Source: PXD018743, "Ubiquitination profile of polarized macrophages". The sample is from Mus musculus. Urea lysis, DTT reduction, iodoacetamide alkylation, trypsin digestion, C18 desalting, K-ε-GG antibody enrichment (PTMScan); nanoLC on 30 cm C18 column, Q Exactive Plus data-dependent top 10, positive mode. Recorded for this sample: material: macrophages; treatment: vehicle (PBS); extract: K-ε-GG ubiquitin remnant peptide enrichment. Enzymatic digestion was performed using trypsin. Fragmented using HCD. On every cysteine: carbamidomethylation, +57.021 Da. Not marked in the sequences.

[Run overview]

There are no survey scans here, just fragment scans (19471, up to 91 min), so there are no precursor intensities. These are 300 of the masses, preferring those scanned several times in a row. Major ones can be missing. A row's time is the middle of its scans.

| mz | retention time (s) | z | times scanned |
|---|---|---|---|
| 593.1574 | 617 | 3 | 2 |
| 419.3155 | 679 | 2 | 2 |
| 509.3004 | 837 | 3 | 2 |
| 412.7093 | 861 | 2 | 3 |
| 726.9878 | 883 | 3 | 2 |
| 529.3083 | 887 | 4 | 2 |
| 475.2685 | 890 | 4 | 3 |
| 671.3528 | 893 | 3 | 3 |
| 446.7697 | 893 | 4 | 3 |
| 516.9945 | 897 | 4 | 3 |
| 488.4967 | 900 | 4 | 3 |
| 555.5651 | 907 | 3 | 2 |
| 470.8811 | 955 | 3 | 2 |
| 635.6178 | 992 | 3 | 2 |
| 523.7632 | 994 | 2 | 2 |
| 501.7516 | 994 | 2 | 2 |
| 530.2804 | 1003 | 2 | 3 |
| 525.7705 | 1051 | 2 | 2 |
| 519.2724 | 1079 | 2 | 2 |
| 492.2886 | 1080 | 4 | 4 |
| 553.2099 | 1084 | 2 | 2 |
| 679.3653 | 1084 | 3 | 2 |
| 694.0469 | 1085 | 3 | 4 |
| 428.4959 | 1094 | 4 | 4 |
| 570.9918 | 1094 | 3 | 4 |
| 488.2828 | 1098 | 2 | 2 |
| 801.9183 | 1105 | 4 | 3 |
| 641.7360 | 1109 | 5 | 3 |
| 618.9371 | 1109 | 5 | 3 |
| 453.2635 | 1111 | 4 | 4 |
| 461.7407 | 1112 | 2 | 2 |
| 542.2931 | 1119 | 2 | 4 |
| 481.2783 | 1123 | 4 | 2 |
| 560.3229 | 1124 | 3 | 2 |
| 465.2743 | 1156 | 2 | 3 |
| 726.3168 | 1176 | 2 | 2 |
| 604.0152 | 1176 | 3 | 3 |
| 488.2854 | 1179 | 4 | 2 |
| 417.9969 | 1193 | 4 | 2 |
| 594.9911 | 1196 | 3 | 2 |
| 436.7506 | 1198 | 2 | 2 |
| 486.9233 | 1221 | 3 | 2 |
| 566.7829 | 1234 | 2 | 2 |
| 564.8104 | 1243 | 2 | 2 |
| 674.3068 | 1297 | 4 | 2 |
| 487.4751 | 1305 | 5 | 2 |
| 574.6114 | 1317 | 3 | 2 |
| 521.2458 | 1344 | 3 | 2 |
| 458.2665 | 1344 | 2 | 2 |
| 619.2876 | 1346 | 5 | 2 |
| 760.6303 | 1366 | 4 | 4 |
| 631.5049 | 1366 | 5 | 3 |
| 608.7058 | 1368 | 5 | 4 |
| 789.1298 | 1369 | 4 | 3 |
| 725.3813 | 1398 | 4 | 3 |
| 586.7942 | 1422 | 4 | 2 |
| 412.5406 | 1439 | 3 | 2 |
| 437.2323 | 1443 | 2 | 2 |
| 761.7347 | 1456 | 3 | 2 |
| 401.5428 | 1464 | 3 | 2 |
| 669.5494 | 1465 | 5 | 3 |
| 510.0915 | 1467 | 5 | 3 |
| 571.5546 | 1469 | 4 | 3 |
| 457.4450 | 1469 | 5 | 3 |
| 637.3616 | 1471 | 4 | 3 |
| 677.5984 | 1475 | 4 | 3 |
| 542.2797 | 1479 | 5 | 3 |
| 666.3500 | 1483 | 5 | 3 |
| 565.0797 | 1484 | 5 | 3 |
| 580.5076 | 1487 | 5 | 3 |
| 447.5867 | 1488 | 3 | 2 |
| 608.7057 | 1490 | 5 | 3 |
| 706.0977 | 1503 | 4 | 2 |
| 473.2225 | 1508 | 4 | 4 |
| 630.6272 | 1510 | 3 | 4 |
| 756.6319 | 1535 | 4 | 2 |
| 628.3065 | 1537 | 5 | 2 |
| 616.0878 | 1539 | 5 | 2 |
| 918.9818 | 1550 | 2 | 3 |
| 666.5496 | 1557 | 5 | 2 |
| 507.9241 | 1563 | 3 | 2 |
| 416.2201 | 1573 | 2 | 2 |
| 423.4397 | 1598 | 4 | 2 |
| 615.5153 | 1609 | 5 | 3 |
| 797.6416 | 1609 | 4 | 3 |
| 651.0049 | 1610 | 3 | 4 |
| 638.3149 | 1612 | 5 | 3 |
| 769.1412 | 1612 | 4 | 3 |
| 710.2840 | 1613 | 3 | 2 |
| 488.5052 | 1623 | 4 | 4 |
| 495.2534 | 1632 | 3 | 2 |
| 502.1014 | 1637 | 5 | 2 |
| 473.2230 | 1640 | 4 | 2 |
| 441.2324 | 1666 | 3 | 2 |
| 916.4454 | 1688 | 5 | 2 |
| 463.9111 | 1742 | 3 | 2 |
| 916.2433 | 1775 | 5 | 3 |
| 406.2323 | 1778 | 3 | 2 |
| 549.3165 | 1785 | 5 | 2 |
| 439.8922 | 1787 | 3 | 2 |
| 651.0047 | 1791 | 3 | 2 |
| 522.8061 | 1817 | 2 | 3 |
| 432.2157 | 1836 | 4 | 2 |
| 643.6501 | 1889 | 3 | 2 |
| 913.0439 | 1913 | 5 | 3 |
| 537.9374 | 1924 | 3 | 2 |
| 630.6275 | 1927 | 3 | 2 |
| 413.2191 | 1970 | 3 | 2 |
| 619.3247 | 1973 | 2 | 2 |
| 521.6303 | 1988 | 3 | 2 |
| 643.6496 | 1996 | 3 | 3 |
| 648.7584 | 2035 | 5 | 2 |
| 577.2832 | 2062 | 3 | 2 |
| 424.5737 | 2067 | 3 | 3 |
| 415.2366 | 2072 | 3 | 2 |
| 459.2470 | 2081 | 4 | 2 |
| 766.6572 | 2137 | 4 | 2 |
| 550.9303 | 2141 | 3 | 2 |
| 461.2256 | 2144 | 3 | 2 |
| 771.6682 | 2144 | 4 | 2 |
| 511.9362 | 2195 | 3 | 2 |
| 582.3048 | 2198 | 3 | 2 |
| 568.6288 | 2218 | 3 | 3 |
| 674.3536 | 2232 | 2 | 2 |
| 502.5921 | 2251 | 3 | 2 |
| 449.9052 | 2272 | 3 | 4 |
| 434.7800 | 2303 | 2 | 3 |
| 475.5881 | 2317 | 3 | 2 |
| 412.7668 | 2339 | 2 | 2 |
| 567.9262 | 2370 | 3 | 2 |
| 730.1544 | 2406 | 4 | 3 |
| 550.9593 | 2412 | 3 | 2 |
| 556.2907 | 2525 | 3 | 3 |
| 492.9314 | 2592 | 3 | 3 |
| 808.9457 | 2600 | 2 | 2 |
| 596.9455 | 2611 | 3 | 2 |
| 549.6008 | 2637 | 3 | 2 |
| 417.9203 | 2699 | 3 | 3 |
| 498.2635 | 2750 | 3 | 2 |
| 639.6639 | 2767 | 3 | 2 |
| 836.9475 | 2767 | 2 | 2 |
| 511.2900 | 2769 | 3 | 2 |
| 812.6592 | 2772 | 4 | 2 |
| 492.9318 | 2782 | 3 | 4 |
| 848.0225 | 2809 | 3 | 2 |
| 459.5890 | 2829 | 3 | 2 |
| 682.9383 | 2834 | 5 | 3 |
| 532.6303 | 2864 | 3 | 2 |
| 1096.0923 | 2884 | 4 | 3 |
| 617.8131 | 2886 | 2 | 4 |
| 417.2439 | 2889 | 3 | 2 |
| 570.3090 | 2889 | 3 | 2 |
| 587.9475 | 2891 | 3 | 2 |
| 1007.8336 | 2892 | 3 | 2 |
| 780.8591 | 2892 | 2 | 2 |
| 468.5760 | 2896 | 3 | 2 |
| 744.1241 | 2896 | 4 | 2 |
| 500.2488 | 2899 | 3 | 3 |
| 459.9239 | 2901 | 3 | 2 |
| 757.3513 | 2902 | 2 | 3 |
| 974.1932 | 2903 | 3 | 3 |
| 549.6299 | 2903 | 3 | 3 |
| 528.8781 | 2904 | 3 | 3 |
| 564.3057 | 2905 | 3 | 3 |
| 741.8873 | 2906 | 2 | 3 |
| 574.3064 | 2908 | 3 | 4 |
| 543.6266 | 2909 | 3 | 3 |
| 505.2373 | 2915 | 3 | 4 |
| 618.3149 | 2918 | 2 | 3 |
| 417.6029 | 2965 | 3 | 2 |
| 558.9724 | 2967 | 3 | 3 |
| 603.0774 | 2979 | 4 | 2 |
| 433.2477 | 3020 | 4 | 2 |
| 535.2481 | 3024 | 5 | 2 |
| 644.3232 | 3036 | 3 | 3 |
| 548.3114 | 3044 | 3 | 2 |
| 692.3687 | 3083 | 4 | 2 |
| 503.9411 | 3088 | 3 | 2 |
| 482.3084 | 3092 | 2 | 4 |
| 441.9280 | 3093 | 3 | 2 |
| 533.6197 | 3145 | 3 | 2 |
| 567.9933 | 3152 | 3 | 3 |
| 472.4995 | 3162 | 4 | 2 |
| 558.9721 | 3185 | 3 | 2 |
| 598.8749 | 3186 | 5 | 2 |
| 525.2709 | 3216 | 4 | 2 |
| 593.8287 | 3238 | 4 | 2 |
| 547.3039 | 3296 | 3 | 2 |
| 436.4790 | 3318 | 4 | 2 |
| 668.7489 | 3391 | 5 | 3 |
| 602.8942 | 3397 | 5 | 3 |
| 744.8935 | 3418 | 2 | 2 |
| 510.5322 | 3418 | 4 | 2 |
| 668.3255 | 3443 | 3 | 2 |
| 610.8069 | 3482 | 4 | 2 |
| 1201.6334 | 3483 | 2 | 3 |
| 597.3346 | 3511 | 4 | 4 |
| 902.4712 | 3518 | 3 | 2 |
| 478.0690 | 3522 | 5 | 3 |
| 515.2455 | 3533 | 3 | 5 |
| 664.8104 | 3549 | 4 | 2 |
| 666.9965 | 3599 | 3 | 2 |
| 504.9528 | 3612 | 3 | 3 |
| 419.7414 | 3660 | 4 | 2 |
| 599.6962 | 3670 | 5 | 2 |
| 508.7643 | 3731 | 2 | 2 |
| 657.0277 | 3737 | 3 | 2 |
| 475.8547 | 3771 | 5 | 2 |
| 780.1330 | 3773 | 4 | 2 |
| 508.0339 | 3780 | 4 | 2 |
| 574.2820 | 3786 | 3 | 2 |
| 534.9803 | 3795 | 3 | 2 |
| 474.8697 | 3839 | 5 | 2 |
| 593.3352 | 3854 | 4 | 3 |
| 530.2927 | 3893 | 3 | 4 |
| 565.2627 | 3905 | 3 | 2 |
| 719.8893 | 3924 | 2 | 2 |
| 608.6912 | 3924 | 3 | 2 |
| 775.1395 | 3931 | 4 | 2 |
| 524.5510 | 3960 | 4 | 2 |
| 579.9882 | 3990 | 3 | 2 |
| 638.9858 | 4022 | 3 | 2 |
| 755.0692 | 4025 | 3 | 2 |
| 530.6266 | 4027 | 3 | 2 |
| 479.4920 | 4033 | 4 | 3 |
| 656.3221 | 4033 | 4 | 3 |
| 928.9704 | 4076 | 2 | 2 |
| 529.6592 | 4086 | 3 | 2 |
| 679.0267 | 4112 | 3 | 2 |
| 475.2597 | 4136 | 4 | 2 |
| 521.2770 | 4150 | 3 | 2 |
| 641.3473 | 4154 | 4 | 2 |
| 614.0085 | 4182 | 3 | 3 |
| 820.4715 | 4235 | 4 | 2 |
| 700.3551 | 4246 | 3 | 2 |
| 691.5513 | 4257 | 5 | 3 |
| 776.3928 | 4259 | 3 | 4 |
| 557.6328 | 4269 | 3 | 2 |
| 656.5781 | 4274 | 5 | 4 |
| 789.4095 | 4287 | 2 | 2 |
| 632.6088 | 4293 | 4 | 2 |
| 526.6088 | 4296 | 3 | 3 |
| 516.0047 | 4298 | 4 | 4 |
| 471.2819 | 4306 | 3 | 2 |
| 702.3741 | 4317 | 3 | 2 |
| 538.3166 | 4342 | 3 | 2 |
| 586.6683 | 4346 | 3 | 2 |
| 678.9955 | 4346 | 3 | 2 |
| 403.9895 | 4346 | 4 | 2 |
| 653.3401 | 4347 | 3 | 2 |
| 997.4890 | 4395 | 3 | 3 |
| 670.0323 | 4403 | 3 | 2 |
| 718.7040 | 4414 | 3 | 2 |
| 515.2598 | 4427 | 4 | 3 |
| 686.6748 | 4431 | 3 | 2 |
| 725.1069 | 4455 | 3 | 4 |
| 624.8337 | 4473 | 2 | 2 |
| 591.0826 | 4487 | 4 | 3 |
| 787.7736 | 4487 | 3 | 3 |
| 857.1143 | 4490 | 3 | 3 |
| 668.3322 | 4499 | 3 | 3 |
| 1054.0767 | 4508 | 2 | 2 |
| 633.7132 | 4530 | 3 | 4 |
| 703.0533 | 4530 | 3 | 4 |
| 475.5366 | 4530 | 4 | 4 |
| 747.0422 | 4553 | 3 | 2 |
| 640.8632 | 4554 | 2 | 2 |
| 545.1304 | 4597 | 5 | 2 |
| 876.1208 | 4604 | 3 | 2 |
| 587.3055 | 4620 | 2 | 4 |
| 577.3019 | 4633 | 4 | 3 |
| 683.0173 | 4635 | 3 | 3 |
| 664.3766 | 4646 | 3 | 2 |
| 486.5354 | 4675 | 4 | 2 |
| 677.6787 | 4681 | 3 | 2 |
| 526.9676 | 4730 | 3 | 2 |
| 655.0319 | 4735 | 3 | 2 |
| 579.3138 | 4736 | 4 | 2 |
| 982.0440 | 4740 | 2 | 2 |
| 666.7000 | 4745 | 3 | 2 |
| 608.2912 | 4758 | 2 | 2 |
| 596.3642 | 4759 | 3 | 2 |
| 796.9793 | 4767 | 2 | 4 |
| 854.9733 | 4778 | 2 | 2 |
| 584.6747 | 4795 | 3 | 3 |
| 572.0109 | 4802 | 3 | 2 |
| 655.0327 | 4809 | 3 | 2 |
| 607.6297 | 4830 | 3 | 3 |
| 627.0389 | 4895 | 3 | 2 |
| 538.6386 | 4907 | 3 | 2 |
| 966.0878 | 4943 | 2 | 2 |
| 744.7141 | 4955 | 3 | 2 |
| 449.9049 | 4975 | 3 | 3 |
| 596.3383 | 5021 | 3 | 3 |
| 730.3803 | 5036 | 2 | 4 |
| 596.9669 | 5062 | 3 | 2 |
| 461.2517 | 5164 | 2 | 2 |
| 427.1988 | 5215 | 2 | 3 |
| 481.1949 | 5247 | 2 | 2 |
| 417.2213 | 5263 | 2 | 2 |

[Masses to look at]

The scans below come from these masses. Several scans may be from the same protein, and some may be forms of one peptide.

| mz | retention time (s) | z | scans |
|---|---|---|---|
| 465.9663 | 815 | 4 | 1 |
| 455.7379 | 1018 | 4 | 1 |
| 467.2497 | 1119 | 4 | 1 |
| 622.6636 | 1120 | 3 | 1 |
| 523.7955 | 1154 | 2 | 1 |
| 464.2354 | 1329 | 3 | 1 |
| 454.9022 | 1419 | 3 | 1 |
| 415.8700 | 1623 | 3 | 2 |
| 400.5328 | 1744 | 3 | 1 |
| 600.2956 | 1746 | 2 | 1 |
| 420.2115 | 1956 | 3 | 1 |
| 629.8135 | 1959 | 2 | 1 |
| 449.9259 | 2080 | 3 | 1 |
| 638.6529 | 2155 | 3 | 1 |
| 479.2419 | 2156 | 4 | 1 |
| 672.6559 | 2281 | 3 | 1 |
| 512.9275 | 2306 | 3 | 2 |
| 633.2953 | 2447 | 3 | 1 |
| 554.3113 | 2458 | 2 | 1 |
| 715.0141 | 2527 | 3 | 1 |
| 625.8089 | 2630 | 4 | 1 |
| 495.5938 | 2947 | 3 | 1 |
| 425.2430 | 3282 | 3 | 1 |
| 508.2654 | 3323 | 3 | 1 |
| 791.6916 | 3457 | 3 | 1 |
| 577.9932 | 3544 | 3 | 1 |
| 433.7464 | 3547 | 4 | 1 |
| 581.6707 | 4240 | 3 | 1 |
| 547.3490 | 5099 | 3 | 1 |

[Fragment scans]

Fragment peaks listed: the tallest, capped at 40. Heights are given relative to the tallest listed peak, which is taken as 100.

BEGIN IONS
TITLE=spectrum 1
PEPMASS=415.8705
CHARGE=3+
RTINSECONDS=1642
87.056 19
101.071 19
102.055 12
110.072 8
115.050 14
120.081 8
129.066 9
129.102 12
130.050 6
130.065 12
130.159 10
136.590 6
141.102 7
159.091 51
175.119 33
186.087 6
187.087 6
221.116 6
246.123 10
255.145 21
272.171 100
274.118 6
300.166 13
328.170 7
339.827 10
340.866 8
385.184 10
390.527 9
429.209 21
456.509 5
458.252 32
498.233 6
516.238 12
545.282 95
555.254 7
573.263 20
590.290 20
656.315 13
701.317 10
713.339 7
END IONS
ID: K(+114.04)GESGQSWPR (0.99)
From: Prostaglandin E synthase 3 (Ptges3, Q9R0Q7)
Peaks accounted for: 101.071 Q immonium, 102.055 E immonium, 136.590 y2++, 159.091 W immonium, 175.119 y1+, 186.087 GQ internal, 221.116 y3-NH3++, 246.123 SW-CO internal, 255.145 y2-NH3+, 272.171 y2+, 274.118 SW internal, 300.166 b2+, 328.170 y5-H2O++, 429.209 b3+, 458.252 y3+, 498.233 b4-H2O+, 516.238 b4+, 545.282 y4+, 555.254 b5-H2O+, 573.263 b5+, 656.315 y5-NH3+, 701.317 b6+, 713.339 y6-NH3+

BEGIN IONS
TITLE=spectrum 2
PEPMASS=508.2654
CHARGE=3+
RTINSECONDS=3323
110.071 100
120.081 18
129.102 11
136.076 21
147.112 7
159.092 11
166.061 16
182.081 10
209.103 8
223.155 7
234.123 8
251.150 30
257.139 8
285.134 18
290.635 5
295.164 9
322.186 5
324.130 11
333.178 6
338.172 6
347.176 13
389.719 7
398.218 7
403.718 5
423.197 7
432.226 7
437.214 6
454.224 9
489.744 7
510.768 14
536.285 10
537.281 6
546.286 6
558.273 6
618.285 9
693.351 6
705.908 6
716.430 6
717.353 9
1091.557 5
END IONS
ID: IHFHTGLVDAHLY (0.99)
From: Translation initiation factor eIF2B subunit gamma (Eif2b3, B1AUN2)
Peaks accounted for: 110.071 H immonium, 120.081 F immonium, 136.076 Y immonium, 182.081 y1+, 209.103 AH internal, 223.155 a2+, 251.150 b2+, 257.139 HF-CO internal, 285.134 HF internal, 295.164 y2+, 322.186 AHL internal, 324.130 DAH internal, 338.172 b6-H2O++, 347.176 b6++, 398.218 b3+, 403.718 b7++, 423.197 VDAH internal, 432.226 y3+, 437.214 DAHL internal, 510.768 b9++, 537.281 b10-H2O++, 546.286 b10++, 618.285 y5+, 693.351 b6+, 717.353 y6+, 1091.557 b10+

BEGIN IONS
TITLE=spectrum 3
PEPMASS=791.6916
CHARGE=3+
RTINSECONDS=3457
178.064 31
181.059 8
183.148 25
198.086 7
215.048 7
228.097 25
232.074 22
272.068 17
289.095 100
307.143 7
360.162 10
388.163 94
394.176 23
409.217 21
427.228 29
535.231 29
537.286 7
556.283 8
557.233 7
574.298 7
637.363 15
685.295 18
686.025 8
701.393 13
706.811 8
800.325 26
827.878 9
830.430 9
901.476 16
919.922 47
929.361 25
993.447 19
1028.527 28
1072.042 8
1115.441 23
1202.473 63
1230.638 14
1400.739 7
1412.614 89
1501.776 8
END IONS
ID: CQVFPSK(+114.04)PISWEDQYSCK (0.99)
From: Protein cereblon (Crbn, Q8C7D2)
Peaks accounted for: 272.068 b2-NH3+, 289.095 b2+, 307.143 y2+, 388.163 b3+, 394.176 y3+, 409.217 PSK(+114.04)-H2O internal, 427.228 PSK(+114.04) internal, 535.231 b4+, 557.233 y4+, 574.298 FPSK(+114.04) internal, 637.363 PSK(+114.04)PI internal, 685.295 y5+, 706.811 y11++, 800.325 y6+, 827.878 y12++, 919.922 y14++, 929.361 y7+, 993.447 y15++, 1115.441 y8+, 1202.473 y9+, 1412.614 y11+

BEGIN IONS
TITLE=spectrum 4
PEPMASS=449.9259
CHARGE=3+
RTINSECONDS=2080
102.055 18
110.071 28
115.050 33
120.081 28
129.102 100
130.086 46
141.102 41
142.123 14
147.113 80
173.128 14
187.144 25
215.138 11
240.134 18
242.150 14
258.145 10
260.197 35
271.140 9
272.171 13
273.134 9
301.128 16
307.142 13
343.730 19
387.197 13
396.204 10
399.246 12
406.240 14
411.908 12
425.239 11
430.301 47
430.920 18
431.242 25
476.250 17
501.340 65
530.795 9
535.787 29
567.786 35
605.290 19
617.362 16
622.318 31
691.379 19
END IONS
ID: KEFAEK(+114.04)AGIIK (0.99)
From: Trafficking protein particle complex subunit 13 (Trappc13, Q3TIR1)
Peaks accounted for: 102.055 E immonium, 120.081 F immonium, 129.102 y1-H2O+, 130.086 y1-NH3+, 147.113 y1+, 187.144 y3++, 240.134 b2-H2O+, 242.150 AGI internal, 258.145 b2+, 260.197 y2+, 430.301 y4+, 476.250 b4+, 501.340 y5+, 535.787 b9-H2O++, 605.290 b5+

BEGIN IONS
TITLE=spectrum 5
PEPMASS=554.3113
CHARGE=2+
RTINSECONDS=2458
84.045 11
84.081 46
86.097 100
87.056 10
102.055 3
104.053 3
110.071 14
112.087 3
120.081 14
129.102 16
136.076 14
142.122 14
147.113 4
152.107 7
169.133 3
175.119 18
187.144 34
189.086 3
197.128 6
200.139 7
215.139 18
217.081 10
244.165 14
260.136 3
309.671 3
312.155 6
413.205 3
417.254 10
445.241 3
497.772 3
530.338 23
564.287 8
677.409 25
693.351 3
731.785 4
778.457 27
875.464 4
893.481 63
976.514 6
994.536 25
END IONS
ID: LTDTFLK(+114.04)R (0.99)
From: Trafficking protein particle complex subunit 13 (Trappc13, Q3TIR1)
Peaks accounted for: 86.097 L/I immonium, 112.087 R-NH3 immonium, 120.081 F immonium, 175.119 y1+, 187.144 a2+, 189.086 TD-CO internal, 197.128 b2-H2O+, 215.139 b2+, 217.081 TD internal, 312.155 b3-H2O+, 413.205 b4-H2O+, 417.254 y2+, 497.772 y7++, 530.338 y3+, 677.409 y4+, 778.457 y5+, 875.464 y6-H2O+, 893.481 y6+, 976.514 y7-H2O+, 994.536 y7+

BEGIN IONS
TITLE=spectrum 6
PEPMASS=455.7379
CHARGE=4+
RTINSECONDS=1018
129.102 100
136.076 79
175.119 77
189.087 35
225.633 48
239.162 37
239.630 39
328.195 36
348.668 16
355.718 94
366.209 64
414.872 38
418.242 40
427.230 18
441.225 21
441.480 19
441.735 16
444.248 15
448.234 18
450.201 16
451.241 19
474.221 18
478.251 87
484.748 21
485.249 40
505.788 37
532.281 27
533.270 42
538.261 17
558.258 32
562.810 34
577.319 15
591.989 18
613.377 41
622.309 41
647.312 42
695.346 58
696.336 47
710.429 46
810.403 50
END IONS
ID: SRPHVKPAHYDK(+114.04)DR (0.65); SRPHVK(+114.04)PAHYDKDR (0.30)
From: tRNA-dihydrouridine(47) synthase [NAD(P)(+)]-like (Dus3l, Q91XI1)
Peaks accounted for (top candidate): 136.076 Y immonium, 175.119 y1+, 239.630 b4++, 448.234 y10+++, 451.241 precursor-H2O++++, 474.221 y6++, 478.251 b4+, 505.788 b9++, 532.281 y3+, 558.258 y8++, 577.319 b5+, 622.309 y9++, 647.312 y4+

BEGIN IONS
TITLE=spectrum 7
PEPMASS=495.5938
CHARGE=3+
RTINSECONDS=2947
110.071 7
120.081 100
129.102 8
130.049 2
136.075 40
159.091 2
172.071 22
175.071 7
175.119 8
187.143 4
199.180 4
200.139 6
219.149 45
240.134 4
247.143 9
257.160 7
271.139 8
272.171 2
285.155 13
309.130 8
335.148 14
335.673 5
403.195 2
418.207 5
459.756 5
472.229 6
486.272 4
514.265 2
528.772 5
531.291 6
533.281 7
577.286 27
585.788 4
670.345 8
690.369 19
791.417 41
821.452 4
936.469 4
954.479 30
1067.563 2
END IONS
ID: FVGNIYTLK(+114.04)CR (0.99)
From: Protein Wiz (Wiz, O88286)
Peaks accounted for: 120.081 F immonium, 136.075 Y immonium, 172.071 GN internal, 175.119 y1+, 219.149 a2+, 247.143 b2+, 271.139 VGN internal, 285.155 GNI internal, 335.148 y2+, 418.207 b4+, 514.265 b5-NH3+, 531.291 b5+, 577.286 y3+, 690.369 y4+, 791.417 y5+, 936.469 y6-H2O+, 954.479 y6+, 1067.563 y7+

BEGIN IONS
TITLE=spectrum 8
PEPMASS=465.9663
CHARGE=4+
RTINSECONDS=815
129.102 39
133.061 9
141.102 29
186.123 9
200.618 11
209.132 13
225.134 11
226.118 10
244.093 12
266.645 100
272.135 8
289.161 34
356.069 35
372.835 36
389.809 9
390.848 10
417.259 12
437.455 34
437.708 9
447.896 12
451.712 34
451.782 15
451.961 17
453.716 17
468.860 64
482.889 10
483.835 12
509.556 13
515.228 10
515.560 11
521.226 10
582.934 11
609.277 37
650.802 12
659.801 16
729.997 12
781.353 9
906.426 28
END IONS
ID: GK(+114.04)DQTSSHTSADDKNR (0.99)
From: Cytokine-like nuclear factor N-PAC (Glyr1, Q922P9)
Peaks accounted for: 200.618 y3-NH3++, 209.132 y3++, 244.093 DQ internal, 266.645 y4++, 289.161 y2+, 417.259 y3+, 451.712 y15++++, 451.961 y15++++ M+1, 453.716 y8++, 482.889 y13+++, 521.226 y14+++, 609.277 y11++, 650.802 y12-H2O++, 659.801 y12++, 781.353 y14++, 906.426 y8+

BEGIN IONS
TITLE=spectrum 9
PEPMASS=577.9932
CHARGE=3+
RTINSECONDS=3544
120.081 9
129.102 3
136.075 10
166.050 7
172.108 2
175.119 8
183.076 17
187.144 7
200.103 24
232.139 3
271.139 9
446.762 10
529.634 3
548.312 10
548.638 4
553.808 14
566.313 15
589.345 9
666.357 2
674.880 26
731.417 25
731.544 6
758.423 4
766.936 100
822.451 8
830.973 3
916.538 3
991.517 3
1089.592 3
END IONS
ID: AQALK(+114.04)VDRFPFLGR (0.99)
From: DNA polymerase delta catalytic subunit (Pold1, P52431)
Peaks accounted for: 120.081 F immonium, 172.108 a2+, 175.119 y1+, 183.076 b2-NH3+, 200.103 b2+, 232.139 y2+, 271.139 b3+, 446.762 y7++, 553.808 y9++, 589.345 y5+, 666.357 y10-NH3++, 674.880 y10++, 731.417 y11++, 758.423 y12-NH3++, 766.936 y12++, 822.451 b7-H2O+, 830.973 y13++, 1089.592 y9-NH3+

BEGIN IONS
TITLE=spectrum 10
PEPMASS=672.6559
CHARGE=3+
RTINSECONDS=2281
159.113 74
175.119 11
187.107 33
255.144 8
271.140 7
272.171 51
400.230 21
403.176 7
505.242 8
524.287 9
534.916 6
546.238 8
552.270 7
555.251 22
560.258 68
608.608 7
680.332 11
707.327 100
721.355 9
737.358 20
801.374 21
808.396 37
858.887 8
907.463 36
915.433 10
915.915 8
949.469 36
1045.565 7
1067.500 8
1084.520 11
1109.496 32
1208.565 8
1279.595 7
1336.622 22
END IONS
ID: SVIDHQGAVCK(+114.04)FCQPR (0.99)
From: DNA polymerase delta catalytic subunit (Pold1, P52431)
Peaks accounted for: 159.113 a2+, 175.119 y1+, 187.107 b2+, 255.144 y2-NH3+, 272.171 y2+, 400.230 y3+, 403.176 CK(+114.04) internal, 552.270 b5+, 555.251 y7++, 560.258 y4+, 680.332 b6+, 707.327 y5+, 737.358 b7+, 801.374 y12++, 808.396 b8+, 858.887 y13++, 907.463 b9+, 915.433 y14++, 949.469 y6+, 1067.500 b10+, 1109.496 y7+, 1208.565 y8+, 1279.595 y9+, 1336.622 y10+

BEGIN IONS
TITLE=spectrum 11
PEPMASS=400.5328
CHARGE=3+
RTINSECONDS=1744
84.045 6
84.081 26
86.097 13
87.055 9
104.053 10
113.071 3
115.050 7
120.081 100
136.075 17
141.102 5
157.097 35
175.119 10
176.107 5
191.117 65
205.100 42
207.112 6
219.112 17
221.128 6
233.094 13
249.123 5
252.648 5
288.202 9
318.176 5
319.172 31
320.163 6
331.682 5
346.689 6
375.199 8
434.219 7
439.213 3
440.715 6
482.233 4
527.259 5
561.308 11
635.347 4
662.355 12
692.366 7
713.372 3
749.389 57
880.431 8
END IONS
ID: AFTMSTK(+114.04)GSR (0.99)
From: NPC intracellular cholesterol transporter 1 (Npc1, O35604)
Peaks accounted for: 104.053 M immonium, 120.081 F immonium, 175.119 y1+, 191.117 a2+, 205.100 TM-CO internal, 219.112 b2+, 221.128 FT-CO internal, 233.094 TM internal, 249.123 FT internal, 319.172 y3+, 320.163 b3+, 331.682 y5++, 375.199 y6++, 440.715 y7++, 482.233 y8-H2O++, 561.308 y4+, 662.355 y5+, 749.389 y6+, 880.431 y7+

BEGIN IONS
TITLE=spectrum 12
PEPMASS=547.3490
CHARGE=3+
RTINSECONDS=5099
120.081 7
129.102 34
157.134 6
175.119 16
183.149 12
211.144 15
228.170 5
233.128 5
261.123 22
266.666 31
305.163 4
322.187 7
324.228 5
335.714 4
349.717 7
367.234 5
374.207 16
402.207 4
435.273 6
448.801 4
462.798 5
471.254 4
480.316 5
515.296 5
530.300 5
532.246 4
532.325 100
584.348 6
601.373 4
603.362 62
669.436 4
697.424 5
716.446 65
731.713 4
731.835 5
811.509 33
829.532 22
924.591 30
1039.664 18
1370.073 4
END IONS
ID: VKPYLPLIIAPLFR (0.98)
From: Small subunit processome component 20 homolog (Utp20, Q5XG71)
Peaks accounted for: 120.081 F immonium, 175.119 y1+, 211.144 b2-NH3+, 228.170 b2+, 233.128 PY-CO internal, 261.123 PY internal, 266.666 y4++, 305.163 y2-NH3+, 322.187 y2+, 324.228 LPL internal, 349.717 b6++, 374.207 PYL internal, 435.273 y3+, 462.798 b8++, 471.254 b4-NH3+, 515.296 y4-NH3+, 532.325 y4+, 584.348 b5-NH3+, 601.373 b5+, 603.362 y5+, 697.424 PYLPLI internal, 716.446 y6+, 811.509 b7+, 829.532 y7+, 924.591 b8+, 1039.664 y9+

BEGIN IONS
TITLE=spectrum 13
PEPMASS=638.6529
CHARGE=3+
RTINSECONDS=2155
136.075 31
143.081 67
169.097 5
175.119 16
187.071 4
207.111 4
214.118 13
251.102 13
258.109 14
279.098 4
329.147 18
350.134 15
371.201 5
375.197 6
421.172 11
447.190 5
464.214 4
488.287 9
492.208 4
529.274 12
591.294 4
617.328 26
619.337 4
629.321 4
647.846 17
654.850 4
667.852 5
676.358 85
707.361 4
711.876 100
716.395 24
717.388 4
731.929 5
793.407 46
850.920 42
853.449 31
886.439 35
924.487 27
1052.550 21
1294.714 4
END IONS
ID: AAADYAGK(+114.04)QAHVELAER (0.99)
From: DNA polymerase delta catalytic subunit (Pold1, P52431)
Peaks accounted for: 136.075 Y immonium, 143.081 b2+, 175.119 y1+, 187.071 AD internal, 214.118 b3+, 251.102 DY-CO internal, 258.109 AAD internal, 279.098 DY internal, 329.147 b4+, 350.134 ADY internal, 371.201 K(+114.04)Q internal, 375.197 y3+, 421.172 AADY internal, 464.214 a5+, 488.287 y4+, 492.208 b5+, 591.294 y15+++, 617.328 y5+, 647.846 y10++, 676.358 y11++, 711.876 y12++, 716.395 y6+, 793.407 y13++, 850.920 y14++, 853.449 y7+, 886.439 y15++, 924.487 y8+, 1052.550 y9+

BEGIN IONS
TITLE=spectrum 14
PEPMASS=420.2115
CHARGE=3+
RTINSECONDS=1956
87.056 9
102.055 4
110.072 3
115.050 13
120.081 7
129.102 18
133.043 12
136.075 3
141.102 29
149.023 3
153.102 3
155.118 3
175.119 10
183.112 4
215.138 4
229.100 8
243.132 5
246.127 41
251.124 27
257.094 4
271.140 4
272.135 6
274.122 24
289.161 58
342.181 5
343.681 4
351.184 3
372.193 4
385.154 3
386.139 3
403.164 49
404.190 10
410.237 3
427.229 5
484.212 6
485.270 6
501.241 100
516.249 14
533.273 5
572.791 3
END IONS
ID: CLELK(+114.04)PDNR (0.99)
From: Peroxisomal targeting signal 1 receptor (Pex5, O09012)
Peaks accounted for: 87.056 N immonium, 102.055 E immonium, 133.043 a1+, 175.119 y1+, 215.138 LE-CO internal, 243.132 LE internal, 246.127 a2+, 251.124 y4++, 272.135 y2-NH3+, 274.122 b2+, 289.161 y2+, 372.193 y5++, 385.154 b3-H2O+, 403.164 b3+, 404.190 y3+, 484.212 y4-NH3+, 485.270 ELK(+114.04) internal, 501.241 y4+, 516.249 b4+

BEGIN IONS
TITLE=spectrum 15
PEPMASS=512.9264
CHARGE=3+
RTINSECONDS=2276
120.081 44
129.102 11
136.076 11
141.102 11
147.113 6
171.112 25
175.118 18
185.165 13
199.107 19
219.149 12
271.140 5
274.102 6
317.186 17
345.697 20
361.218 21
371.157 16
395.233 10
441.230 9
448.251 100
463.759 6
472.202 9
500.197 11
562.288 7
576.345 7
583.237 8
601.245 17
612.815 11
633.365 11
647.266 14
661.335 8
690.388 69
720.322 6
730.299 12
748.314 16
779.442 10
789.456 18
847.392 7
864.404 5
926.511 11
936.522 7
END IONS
ID: TPTGDEFVK(+114.04)SSVR (0.99)
From: DNA polymerase delta catalytic subunit (Pold1, P52431)
Peaks accounted for: 120.081 F immonium, 171.112 a2+, 175.118 y1+, 199.107 b2+, 274.102 TGD internal, 345.697 y5++, 361.218 y3+, 371.157 PTGD internal, 395.233 y6++, 448.251 y4+, 472.202 b5+, 500.197 PTGDE internal, 583.237 b6-H2O+, 601.245 b6+, 647.266 PTGDEF internal, 690.388 y5+, 720.322 a7+, 730.299 b7-H2O+, 748.314 b7+, 789.456 y6+, 936.522 y7+

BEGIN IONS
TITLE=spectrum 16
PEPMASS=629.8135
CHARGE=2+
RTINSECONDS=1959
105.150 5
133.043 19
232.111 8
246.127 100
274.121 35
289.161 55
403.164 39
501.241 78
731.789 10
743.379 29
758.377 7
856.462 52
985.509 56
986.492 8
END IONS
The same neutral mass as scan 14, in a different charge state and at about the same time. Recurring here: scan 14's b2+, b3+, y2+ and y4+.
ID: CLELK(+114.04)PDNR (0.99)
From: Peroxisomal targeting signal 1 receptor (Pex5, O09012)
Peaks accounted for: 133.043 a1+, 246.127 a2+, 274.121 b2+, 289.161 y2+, 403.164 b3+, 501.241 y4+, 743.379 y5+, 856.462 y6+, 985.509 y7+

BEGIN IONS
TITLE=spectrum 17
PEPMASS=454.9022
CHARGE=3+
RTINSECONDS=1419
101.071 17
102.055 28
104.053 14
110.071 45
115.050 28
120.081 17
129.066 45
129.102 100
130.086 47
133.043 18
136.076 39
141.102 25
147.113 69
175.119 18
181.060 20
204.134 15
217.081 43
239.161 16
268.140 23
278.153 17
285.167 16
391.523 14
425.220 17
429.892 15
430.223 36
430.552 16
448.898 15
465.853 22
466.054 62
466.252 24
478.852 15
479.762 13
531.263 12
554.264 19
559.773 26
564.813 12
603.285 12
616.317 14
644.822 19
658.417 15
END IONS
ID: QRPQGK(+114.04)EFMK (0.99)
From: NPC intracellular cholesterol transporter 1 (Npc1, O35604)
Peaks accounted for: 101.071 a1+, 102.055 E immonium, 104.053 M immonium, 120.081 F immonium, 129.102 y1-H2O+, 130.086 y1-NH3+, 147.113 y1+, 268.140 b2-NH3+, 278.153 y2+, 285.167 b2+, 425.220 y3+, 448.898 precursor-H2O+++, 554.264 y4+

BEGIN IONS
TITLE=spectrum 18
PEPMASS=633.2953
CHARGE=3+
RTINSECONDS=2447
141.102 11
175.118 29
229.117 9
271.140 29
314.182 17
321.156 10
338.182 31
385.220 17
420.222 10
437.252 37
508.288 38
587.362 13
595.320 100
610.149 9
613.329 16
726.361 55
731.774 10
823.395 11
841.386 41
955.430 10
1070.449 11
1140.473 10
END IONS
ID: AK(+114.04)ALDQSDNDMSAVYR (0.99)
From: Cytokine-like nuclear factor N-PAC (Glyr1, Q922P9)
Peaks accounted for: 175.118 y1+, 229.117 LD internal, 314.182 b2+, 321.156 y2-NH3+, 338.182 y2+, 385.220 b3+, 420.222 y3-NH3+, 437.252 y3+, 508.288 y4+, 595.320 y5+, 613.329 b5+, 726.361 y6+, 841.386 y7+, 955.430 y8+, 1070.449 y9+, 1140.473 y10-NH3+

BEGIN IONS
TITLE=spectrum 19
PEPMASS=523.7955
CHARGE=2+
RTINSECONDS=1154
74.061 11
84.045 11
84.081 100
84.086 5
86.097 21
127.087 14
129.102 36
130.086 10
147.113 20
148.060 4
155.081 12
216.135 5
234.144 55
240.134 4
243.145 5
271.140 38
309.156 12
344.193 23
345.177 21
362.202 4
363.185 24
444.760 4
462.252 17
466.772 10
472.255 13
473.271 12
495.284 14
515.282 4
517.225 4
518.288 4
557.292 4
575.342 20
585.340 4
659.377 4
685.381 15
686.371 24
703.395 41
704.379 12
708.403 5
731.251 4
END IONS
ID: TK(+114.04)QLVESK (0.99)
From: DNA polymerase delta catalytic subunit (Pold1, P52431)
Peaks accounted for: 74.061 a1+, 84.045 E-H2O immonium, 84.081 K-NH3 immonium, 86.097 L/I immonium, 129.102 y1-H2O+, 130.086 y1-NH3+, 147.113 y1+, 216.135 y2-H2O+, 234.144 y2+, 344.193 b2+, 345.177 y3-H2O+, 363.185 y3+, 462.252 y4+, 472.255 b3+, 473.271 y7++, 515.282 precursor-NH3++, 575.342 y5+, 585.340 b4+, 685.381 y6-H2O+, 686.371 y6-NH3+, 703.395 y6+

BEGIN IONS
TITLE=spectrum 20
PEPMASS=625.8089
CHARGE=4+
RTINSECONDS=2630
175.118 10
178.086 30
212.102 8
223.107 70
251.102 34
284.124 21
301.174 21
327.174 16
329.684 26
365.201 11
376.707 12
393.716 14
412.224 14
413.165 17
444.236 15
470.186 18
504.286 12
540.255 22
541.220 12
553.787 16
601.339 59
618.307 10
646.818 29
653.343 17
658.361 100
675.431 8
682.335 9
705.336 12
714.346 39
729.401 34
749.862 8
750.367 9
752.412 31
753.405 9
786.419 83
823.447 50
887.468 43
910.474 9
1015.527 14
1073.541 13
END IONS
ID: YSPAYAHLVAPGEEGATGAGPSK(+114.04)R (0.90)
From: Peroxisomal targeting signal 1 receptor (Pex5, O09012)
Peaks accounted for: 175.118 y1+, 223.107 a2+, 251.102 b2+, 284.124 PGE internal, 301.174 y4++, 329.684 y5++, 365.201 y6++, 393.716 y7++, 413.165 PGEE internal, 444.236 y8++, 470.186 PGEEG internal, 504.286 y3+, 540.255 PAYAH internal, 601.339 y4+, 653.343 PAYAHL internal, 658.361 y5+, 705.336 y14-H2O++, 714.346 y14++, 729.401 y6+, 749.862 y15++, 750.367 y15++ M+1, 786.419 y7+, 887.468 y8+, 1015.527 y10+, 1073.541 b10+

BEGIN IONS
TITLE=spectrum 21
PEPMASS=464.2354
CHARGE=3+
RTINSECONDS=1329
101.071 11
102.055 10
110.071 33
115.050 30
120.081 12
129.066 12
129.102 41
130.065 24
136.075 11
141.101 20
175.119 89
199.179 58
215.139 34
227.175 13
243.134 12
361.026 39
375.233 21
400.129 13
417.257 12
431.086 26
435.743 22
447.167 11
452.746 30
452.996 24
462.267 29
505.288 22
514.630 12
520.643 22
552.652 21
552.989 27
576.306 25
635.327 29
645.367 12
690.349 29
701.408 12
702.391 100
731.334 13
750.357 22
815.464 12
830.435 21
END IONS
ID: LEDTK(+114.04)NNSSLR (0.95)
From: Ubiquitin-conjugating enzyme E2 Q2 (Ube2q2, Q8K2Z8)
Peaks accounted for: 102.055 E immonium, 175.119 y1+, 215.139 a2+, 243.134 b2+, 375.233 y3+, 462.267 y4+, 576.306 y5+, 690.349 y6+

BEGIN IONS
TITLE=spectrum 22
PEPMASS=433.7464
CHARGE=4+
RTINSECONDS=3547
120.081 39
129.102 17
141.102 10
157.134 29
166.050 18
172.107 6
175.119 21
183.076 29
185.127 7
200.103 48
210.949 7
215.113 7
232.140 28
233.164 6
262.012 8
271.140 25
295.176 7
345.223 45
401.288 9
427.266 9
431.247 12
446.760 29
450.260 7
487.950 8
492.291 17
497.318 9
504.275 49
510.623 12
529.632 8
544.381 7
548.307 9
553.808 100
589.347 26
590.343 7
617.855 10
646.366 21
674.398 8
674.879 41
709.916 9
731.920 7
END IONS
Same neutral mass as scan 9, at another charge and at about the same time. The peaks in common include that scan's b2+, b3+, y1+, y2+, y5+, y7++, y9++ and y10++.
ID: AQALK(+114.04)VDRFPFLGR (0.99)
From: DNA polymerase delta catalytic subunit (Pold1, P52431)
Peaks accounted for: 120.081 F immonium, 157.134 AL-CO internal, 172.107 a2+, 175.119 y1+, 183.076 b2-NH3+, 185.127 AL internal, 200.103 b2+, 215.113 y2-NH3+, 232.140 y2+, 271.140 b3+, 295.176 y5++, 345.223 y3+, 427.266 ALK(+114.04) internal, 446.760 y7++, 487.950 y11+++, 492.291 y4+, 504.275 y8++, 553.808 y9++, 589.347 y5+, 674.879 y10++

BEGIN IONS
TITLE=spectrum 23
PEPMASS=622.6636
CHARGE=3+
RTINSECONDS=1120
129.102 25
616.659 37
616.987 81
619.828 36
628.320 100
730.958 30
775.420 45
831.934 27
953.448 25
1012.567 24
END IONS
ID: CRPLTPEGK(+114.04)QRPQGK (0.90)
From: NPC intracellular cholesterol transporter 1 (Npc1, O35604)
Peaks accounted for: 129.102 y1-H2O+, 616.659 precursor-H2O+++, 616.987 precursor-NH3+++, 619.828 y10++, 628.320 b5+, 775.420 y13++, 831.934 b13++, 1012.567 y8+

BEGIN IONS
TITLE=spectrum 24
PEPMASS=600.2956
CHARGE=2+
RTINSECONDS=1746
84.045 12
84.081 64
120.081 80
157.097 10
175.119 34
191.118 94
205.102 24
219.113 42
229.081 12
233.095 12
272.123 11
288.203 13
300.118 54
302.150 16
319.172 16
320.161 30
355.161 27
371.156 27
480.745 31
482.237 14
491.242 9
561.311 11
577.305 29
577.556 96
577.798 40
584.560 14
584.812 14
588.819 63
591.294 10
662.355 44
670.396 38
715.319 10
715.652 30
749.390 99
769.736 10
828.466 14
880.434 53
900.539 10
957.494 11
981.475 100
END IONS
The same neutral mass as scan 11, in a different charge state and at about the same time. Recurring here: scan 11's b2+, b3+, y1+, y3+, y4+, y5+, y6+ and y7+.
ID: AFTMSTK(+114.04)GSR (0.99)
From: NPC intracellular cholesterol transporter 1 (Npc1, O35604)
Peaks accounted for: 120.081 F immonium, 175.119 y1+, 191.118 a2+, 205.102 TM-CO internal, 219.113 b2+, 233.095 TM internal, 302.150 b3-H2O+, 319.172 y3+, 320.161 b3+, 482.237 y8-H2O++, 491.242 y8++, 561.311 y4+, 591.294 precursor-H2O++, 662.355 y5+, 749.390 y6+, 880.434 y7+, 981.475 y8+

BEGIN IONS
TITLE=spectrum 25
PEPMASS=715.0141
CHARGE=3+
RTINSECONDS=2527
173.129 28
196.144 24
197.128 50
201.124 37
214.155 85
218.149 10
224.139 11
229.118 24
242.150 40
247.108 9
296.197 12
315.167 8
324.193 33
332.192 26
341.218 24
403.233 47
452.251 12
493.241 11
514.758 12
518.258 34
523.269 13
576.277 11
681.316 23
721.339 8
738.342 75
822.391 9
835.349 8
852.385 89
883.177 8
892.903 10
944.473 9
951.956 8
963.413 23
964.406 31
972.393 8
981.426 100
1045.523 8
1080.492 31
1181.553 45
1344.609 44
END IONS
ID: QLVESK(+114.04)YTVENGYDANAK (0.99)
From: DNA polymerase delta catalytic subunit (Pold1, P52431)
Peaks accounted for: 201.124 y2-NH3+, 214.155 a2+, 218.149 y2+, 224.139 b2-H2O+, 229.118 VE internal, 242.150 b2+, 315.167 y3-NH3+, 324.193 b3-NH3+, 332.192 y3+, 341.218 b3+, 403.233 y4+, 452.251 b4-H2O+, 493.241 SK(+114.04)Y internal, 518.258 y5+, 523.269 b8-H2O++, 681.316 y6+, 738.342 y7+, 835.349 y8-NH3+, 852.385 y8+, 892.903 y15-H2O++, 944.473 b7-H2O+, 963.413 y9-H2O+, 964.406 y9-NH3+, 981.426 y9+, 1045.523 b8-H2O+, 1080.492 y10+, 1181.553 y11+, 1344.609 y12+

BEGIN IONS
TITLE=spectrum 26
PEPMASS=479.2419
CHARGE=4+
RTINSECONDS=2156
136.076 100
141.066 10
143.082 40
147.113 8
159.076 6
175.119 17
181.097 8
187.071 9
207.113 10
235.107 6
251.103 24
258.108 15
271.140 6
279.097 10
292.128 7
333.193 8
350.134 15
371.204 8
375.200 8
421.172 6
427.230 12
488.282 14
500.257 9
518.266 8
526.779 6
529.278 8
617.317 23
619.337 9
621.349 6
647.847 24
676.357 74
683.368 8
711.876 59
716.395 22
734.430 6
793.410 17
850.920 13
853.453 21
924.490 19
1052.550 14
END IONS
Same neutral mass as scan 13, in a different charge state and at about the same time. The peaks in common include scan 13's y7+, y8+, y9+, y10++, y11++, y12++, y13++ and y14++.
ID: AAADYAGK(+114.04)QAHVELAER (0.99)
From: DNA polymerase delta catalytic subunit (Pold1, P52431)
Peaks accounted for: 136.076 Y immonium, 143.082 b2+, 159.076 AD-CO internal, 175.119 y1+, 187.071 AD internal, 207.113 YA-CO internal, 235.107 YA internal, 251.103 DY-CO internal, 258.108 AAD internal, 279.097 DY internal, 292.128 YAG internal, 350.134 ADY internal, 371.204 K(+114.04)Q internal, 375.200 y3+, 421.172 AADY internal, 427.230 y7++, 488.282 y4+, 518.266 y9-NH3++, 526.779 y9++, 529.278 y13+++, 647.847 y10++, 676.357 y11++, 711.876 y12++, 716.395 y6+, 793.410 y13++, 850.920 y14++, 853.453 y7+, 924.490 y8+, 1052.550 y9+

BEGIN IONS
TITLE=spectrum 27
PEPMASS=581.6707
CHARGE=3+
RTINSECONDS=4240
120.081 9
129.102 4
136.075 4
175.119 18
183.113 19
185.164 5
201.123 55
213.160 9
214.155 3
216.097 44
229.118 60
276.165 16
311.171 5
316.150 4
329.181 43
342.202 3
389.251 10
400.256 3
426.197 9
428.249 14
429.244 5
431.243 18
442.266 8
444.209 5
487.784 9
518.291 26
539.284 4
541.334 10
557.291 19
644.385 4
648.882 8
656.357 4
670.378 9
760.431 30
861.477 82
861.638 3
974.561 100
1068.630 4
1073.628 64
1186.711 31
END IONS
ID: IDISQLVITK(+114.04)ELTR (0.99)
From: DNA polymerase delta catalytic subunit (Pold1, P52431)
Peaks accounted for: 175.119 y1+, 185.164 LV-CO internal, 201.123 a2+, 213.160 LV internal, 216.097 SQ internal, 229.118 b2+, 276.165 y2+, 311.171 ISQ-H2O internal, 316.150 DIS internal, 329.181 ISQ internal, 342.202 b3+, 389.251 y3+, 428.249 SQLV internal, 431.243 y6++, 442.266 ISQL internal, 444.209 DISQ internal, 487.784 y7++, 518.291 y4+, 539.284 b5-H2O+, 557.291 b5+, 648.882 y10-H2O++, 670.378 b6+, 760.431 y5+, 861.477 y6+, 974.561 y7+, 1073.628 y8+, 1186.711 y9+

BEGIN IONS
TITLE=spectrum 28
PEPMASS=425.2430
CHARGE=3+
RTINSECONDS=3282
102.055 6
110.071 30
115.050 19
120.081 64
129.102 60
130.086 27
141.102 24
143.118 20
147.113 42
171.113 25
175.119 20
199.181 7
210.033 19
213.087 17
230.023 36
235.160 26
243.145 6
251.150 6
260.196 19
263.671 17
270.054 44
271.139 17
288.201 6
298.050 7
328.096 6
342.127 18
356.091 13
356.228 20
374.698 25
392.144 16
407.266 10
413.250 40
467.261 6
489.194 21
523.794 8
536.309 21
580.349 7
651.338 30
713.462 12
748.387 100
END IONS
ID: LGLK(+114.04)PDEFIK (0.99)
From: DNA polymerase delta catalytic subunit (Pold1, P52431)
Peaks accounted for: 102.055 E immonium, 120.081 F immonium, 129.102 y1-H2O+, 130.086 y1-NH3+, 143.118 a2+, 147.113 y1+, 171.113 b2+, 213.087 PD internal, 260.196 y2+, 263.671 b4++, 342.127 PDE internal, 356.228 LK(+114.04) internal, 374.698 y6++, 392.144 DEF internal, 407.266 y3+, 413.250 GLK(+114.04) internal, 489.194 PDEF internal, 536.309 y4+, 651.338 y5+, 748.387 y6+

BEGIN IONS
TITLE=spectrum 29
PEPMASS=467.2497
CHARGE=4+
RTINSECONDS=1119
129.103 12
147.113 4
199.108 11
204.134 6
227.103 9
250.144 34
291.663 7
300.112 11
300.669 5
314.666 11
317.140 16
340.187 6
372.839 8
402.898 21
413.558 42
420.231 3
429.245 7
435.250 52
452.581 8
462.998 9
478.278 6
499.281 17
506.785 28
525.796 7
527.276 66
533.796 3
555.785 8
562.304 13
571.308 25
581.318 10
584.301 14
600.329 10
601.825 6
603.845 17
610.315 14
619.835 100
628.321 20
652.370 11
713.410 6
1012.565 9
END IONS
The same neutral mass as scan 23, at another charge and at about the same time. Shared peaks include scan 23's b5+, y8+ and y10++.
ID: CRPLTPEGK(+114.04)QRPQGK (0.99)
From: NPC intracellular cholesterol transporter 1 (Npc1, O35604)
Peaks accounted for: 129.103 y1-H2O+, 147.113 y1+, 199.108 TP internal, 204.134 y2+, 227.103 PE internal, 300.112 b2-NH3+, 314.666 b5++, 317.140 b2+, 413.558 y10+++, 429.245 y4+, 462.998 precursor-NH3++++, 478.278 y7++, 499.281 a4+, 506.785 y8++, 527.276 b4+, 562.304 y9-H2O++, 571.308 y9++, 600.329 a5+, 610.315 b5-H2O+, 619.835 y10++, 628.321 b5+, 713.410 y6+, 1012.565 y8+

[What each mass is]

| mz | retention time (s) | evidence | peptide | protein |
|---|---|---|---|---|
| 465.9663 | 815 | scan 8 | GK(+114.04)DQTSSHTSADDKNR | Glyr1 |
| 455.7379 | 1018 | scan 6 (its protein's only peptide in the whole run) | SRPHVKPAHYDK(+114.04)DR (site uncertain) | Dus3l (rests on one peptide) |
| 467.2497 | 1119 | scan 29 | CRPLTPEGK(+114.04)QRPQGK | Npc1 |
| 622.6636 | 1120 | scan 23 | CRPLTPEGK(+114.04)QRPQGK | Npc1 |
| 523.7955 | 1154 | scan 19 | TK(+114.04)QLVESK | Pold1 |
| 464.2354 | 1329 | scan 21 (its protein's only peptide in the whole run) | LEDTK(+114.04)NNSSLR | Ube2q2 (rests on one peptide) |
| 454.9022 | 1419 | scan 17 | QRPQGK(+114.04)EFMK | Npc1 |
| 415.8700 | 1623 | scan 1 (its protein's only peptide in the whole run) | K(+114.04)GESGQSWPR | Ptges3 (rests on one peptide) |
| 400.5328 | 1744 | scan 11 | AFTMSTK(+114.04)GSR | Npc1 |
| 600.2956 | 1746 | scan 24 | AFTMSTK(+114.04)GSR | Npc1 |
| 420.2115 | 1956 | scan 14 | CLELK(+114.04)PDNR | Pex5 |
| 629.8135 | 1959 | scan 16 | CLELK(+114.04)PDNR | Pex5 |
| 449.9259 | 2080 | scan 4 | KEFAEK(+114.04)AGIIK | Trappc13 |
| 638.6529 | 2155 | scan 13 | AAADYAGK(+114.04)QAHVELAER | Pold1 |
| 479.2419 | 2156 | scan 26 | AAADYAGK(+114.04)QAHVELAER | Pold1 |
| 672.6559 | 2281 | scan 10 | SVIDHQGAVCK(+114.04)FCQPR | Pold1 |
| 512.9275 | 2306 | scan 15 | TPTGDEFVK(+114.04)SSVR | Pold1 |
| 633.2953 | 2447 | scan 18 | AK(+114.04)ALDQSDNDMSAVYR | Glyr1 |
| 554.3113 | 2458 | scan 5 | LTDTFLK(+114.04)R | Trappc13 |
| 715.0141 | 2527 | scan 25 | QLVESK(+114.04)YTVENGYDANAK | Pold1 |
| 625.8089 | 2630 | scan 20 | YSPAYAHLVAPGEEGATGAGPSK(+114.04)R | Pex5 |
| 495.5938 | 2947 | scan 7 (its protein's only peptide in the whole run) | FVGNIYTLK(+114.04)CR | Wiz (rests on one peptide) |
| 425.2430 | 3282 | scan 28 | LGLK(+114.04)PDEFIK | Pold1 |
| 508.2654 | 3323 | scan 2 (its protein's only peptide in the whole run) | IHFHTGLVDAHLY | Eif2b3 (rests on one peptide) |
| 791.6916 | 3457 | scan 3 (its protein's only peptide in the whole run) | CQVFPSK(+114.04)PISWEDQYSCK | Crbn (rests on one peptide) |
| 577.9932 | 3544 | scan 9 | AQALK(+114.04)VDRFPFLGR | Pold1 |
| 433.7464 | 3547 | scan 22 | AQALK(+114.04)VDRFPFLGR | Pold1 |
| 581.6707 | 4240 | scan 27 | IDISQLVITK(+114.04)ELTR | Pold1 |
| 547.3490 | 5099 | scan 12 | VKPYLPLIIAPLFR | Utp20 |

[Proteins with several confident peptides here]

- Scans 4 and 5: 2 peptides of Trafficking protein particle complex subunit 13 (Trappc13, Q3TIR1). These scans cover residues 259-269 and 389-396 of its 417 residues.
- Scans 8 and 18: 2 peptides of Cytokine-like nuclear factor N-PAC (Glyr1, Q922P9). These scans cover residues 95-110 and 527-542 of its 546 residues.
- Scans 9, 10, 13, 15, 19, 22, 25, 26, 27 and 28: 8 peptides of DNA polymerase delta catalytic subunit (Pold1, P52431). These scans cover residues 408-421, 628-650, 729-748, 874-904 and 1015-1030 of its 1105 residues.
- Scans 11, 17, 23, 24 and 29: 3 peptides of NPC intracellular cholesterol transporter 1 (Npc1, O35604). These scans cover residues 979-997 and 1173-1182 of its 1277 residues.
- Scans 14, 16 and 20: 2 peptides of Peroxisomal targeting signal 1 receptor (Pex5, O09012). These scans cover residues 397-405 and 434-457 of its 639 residues.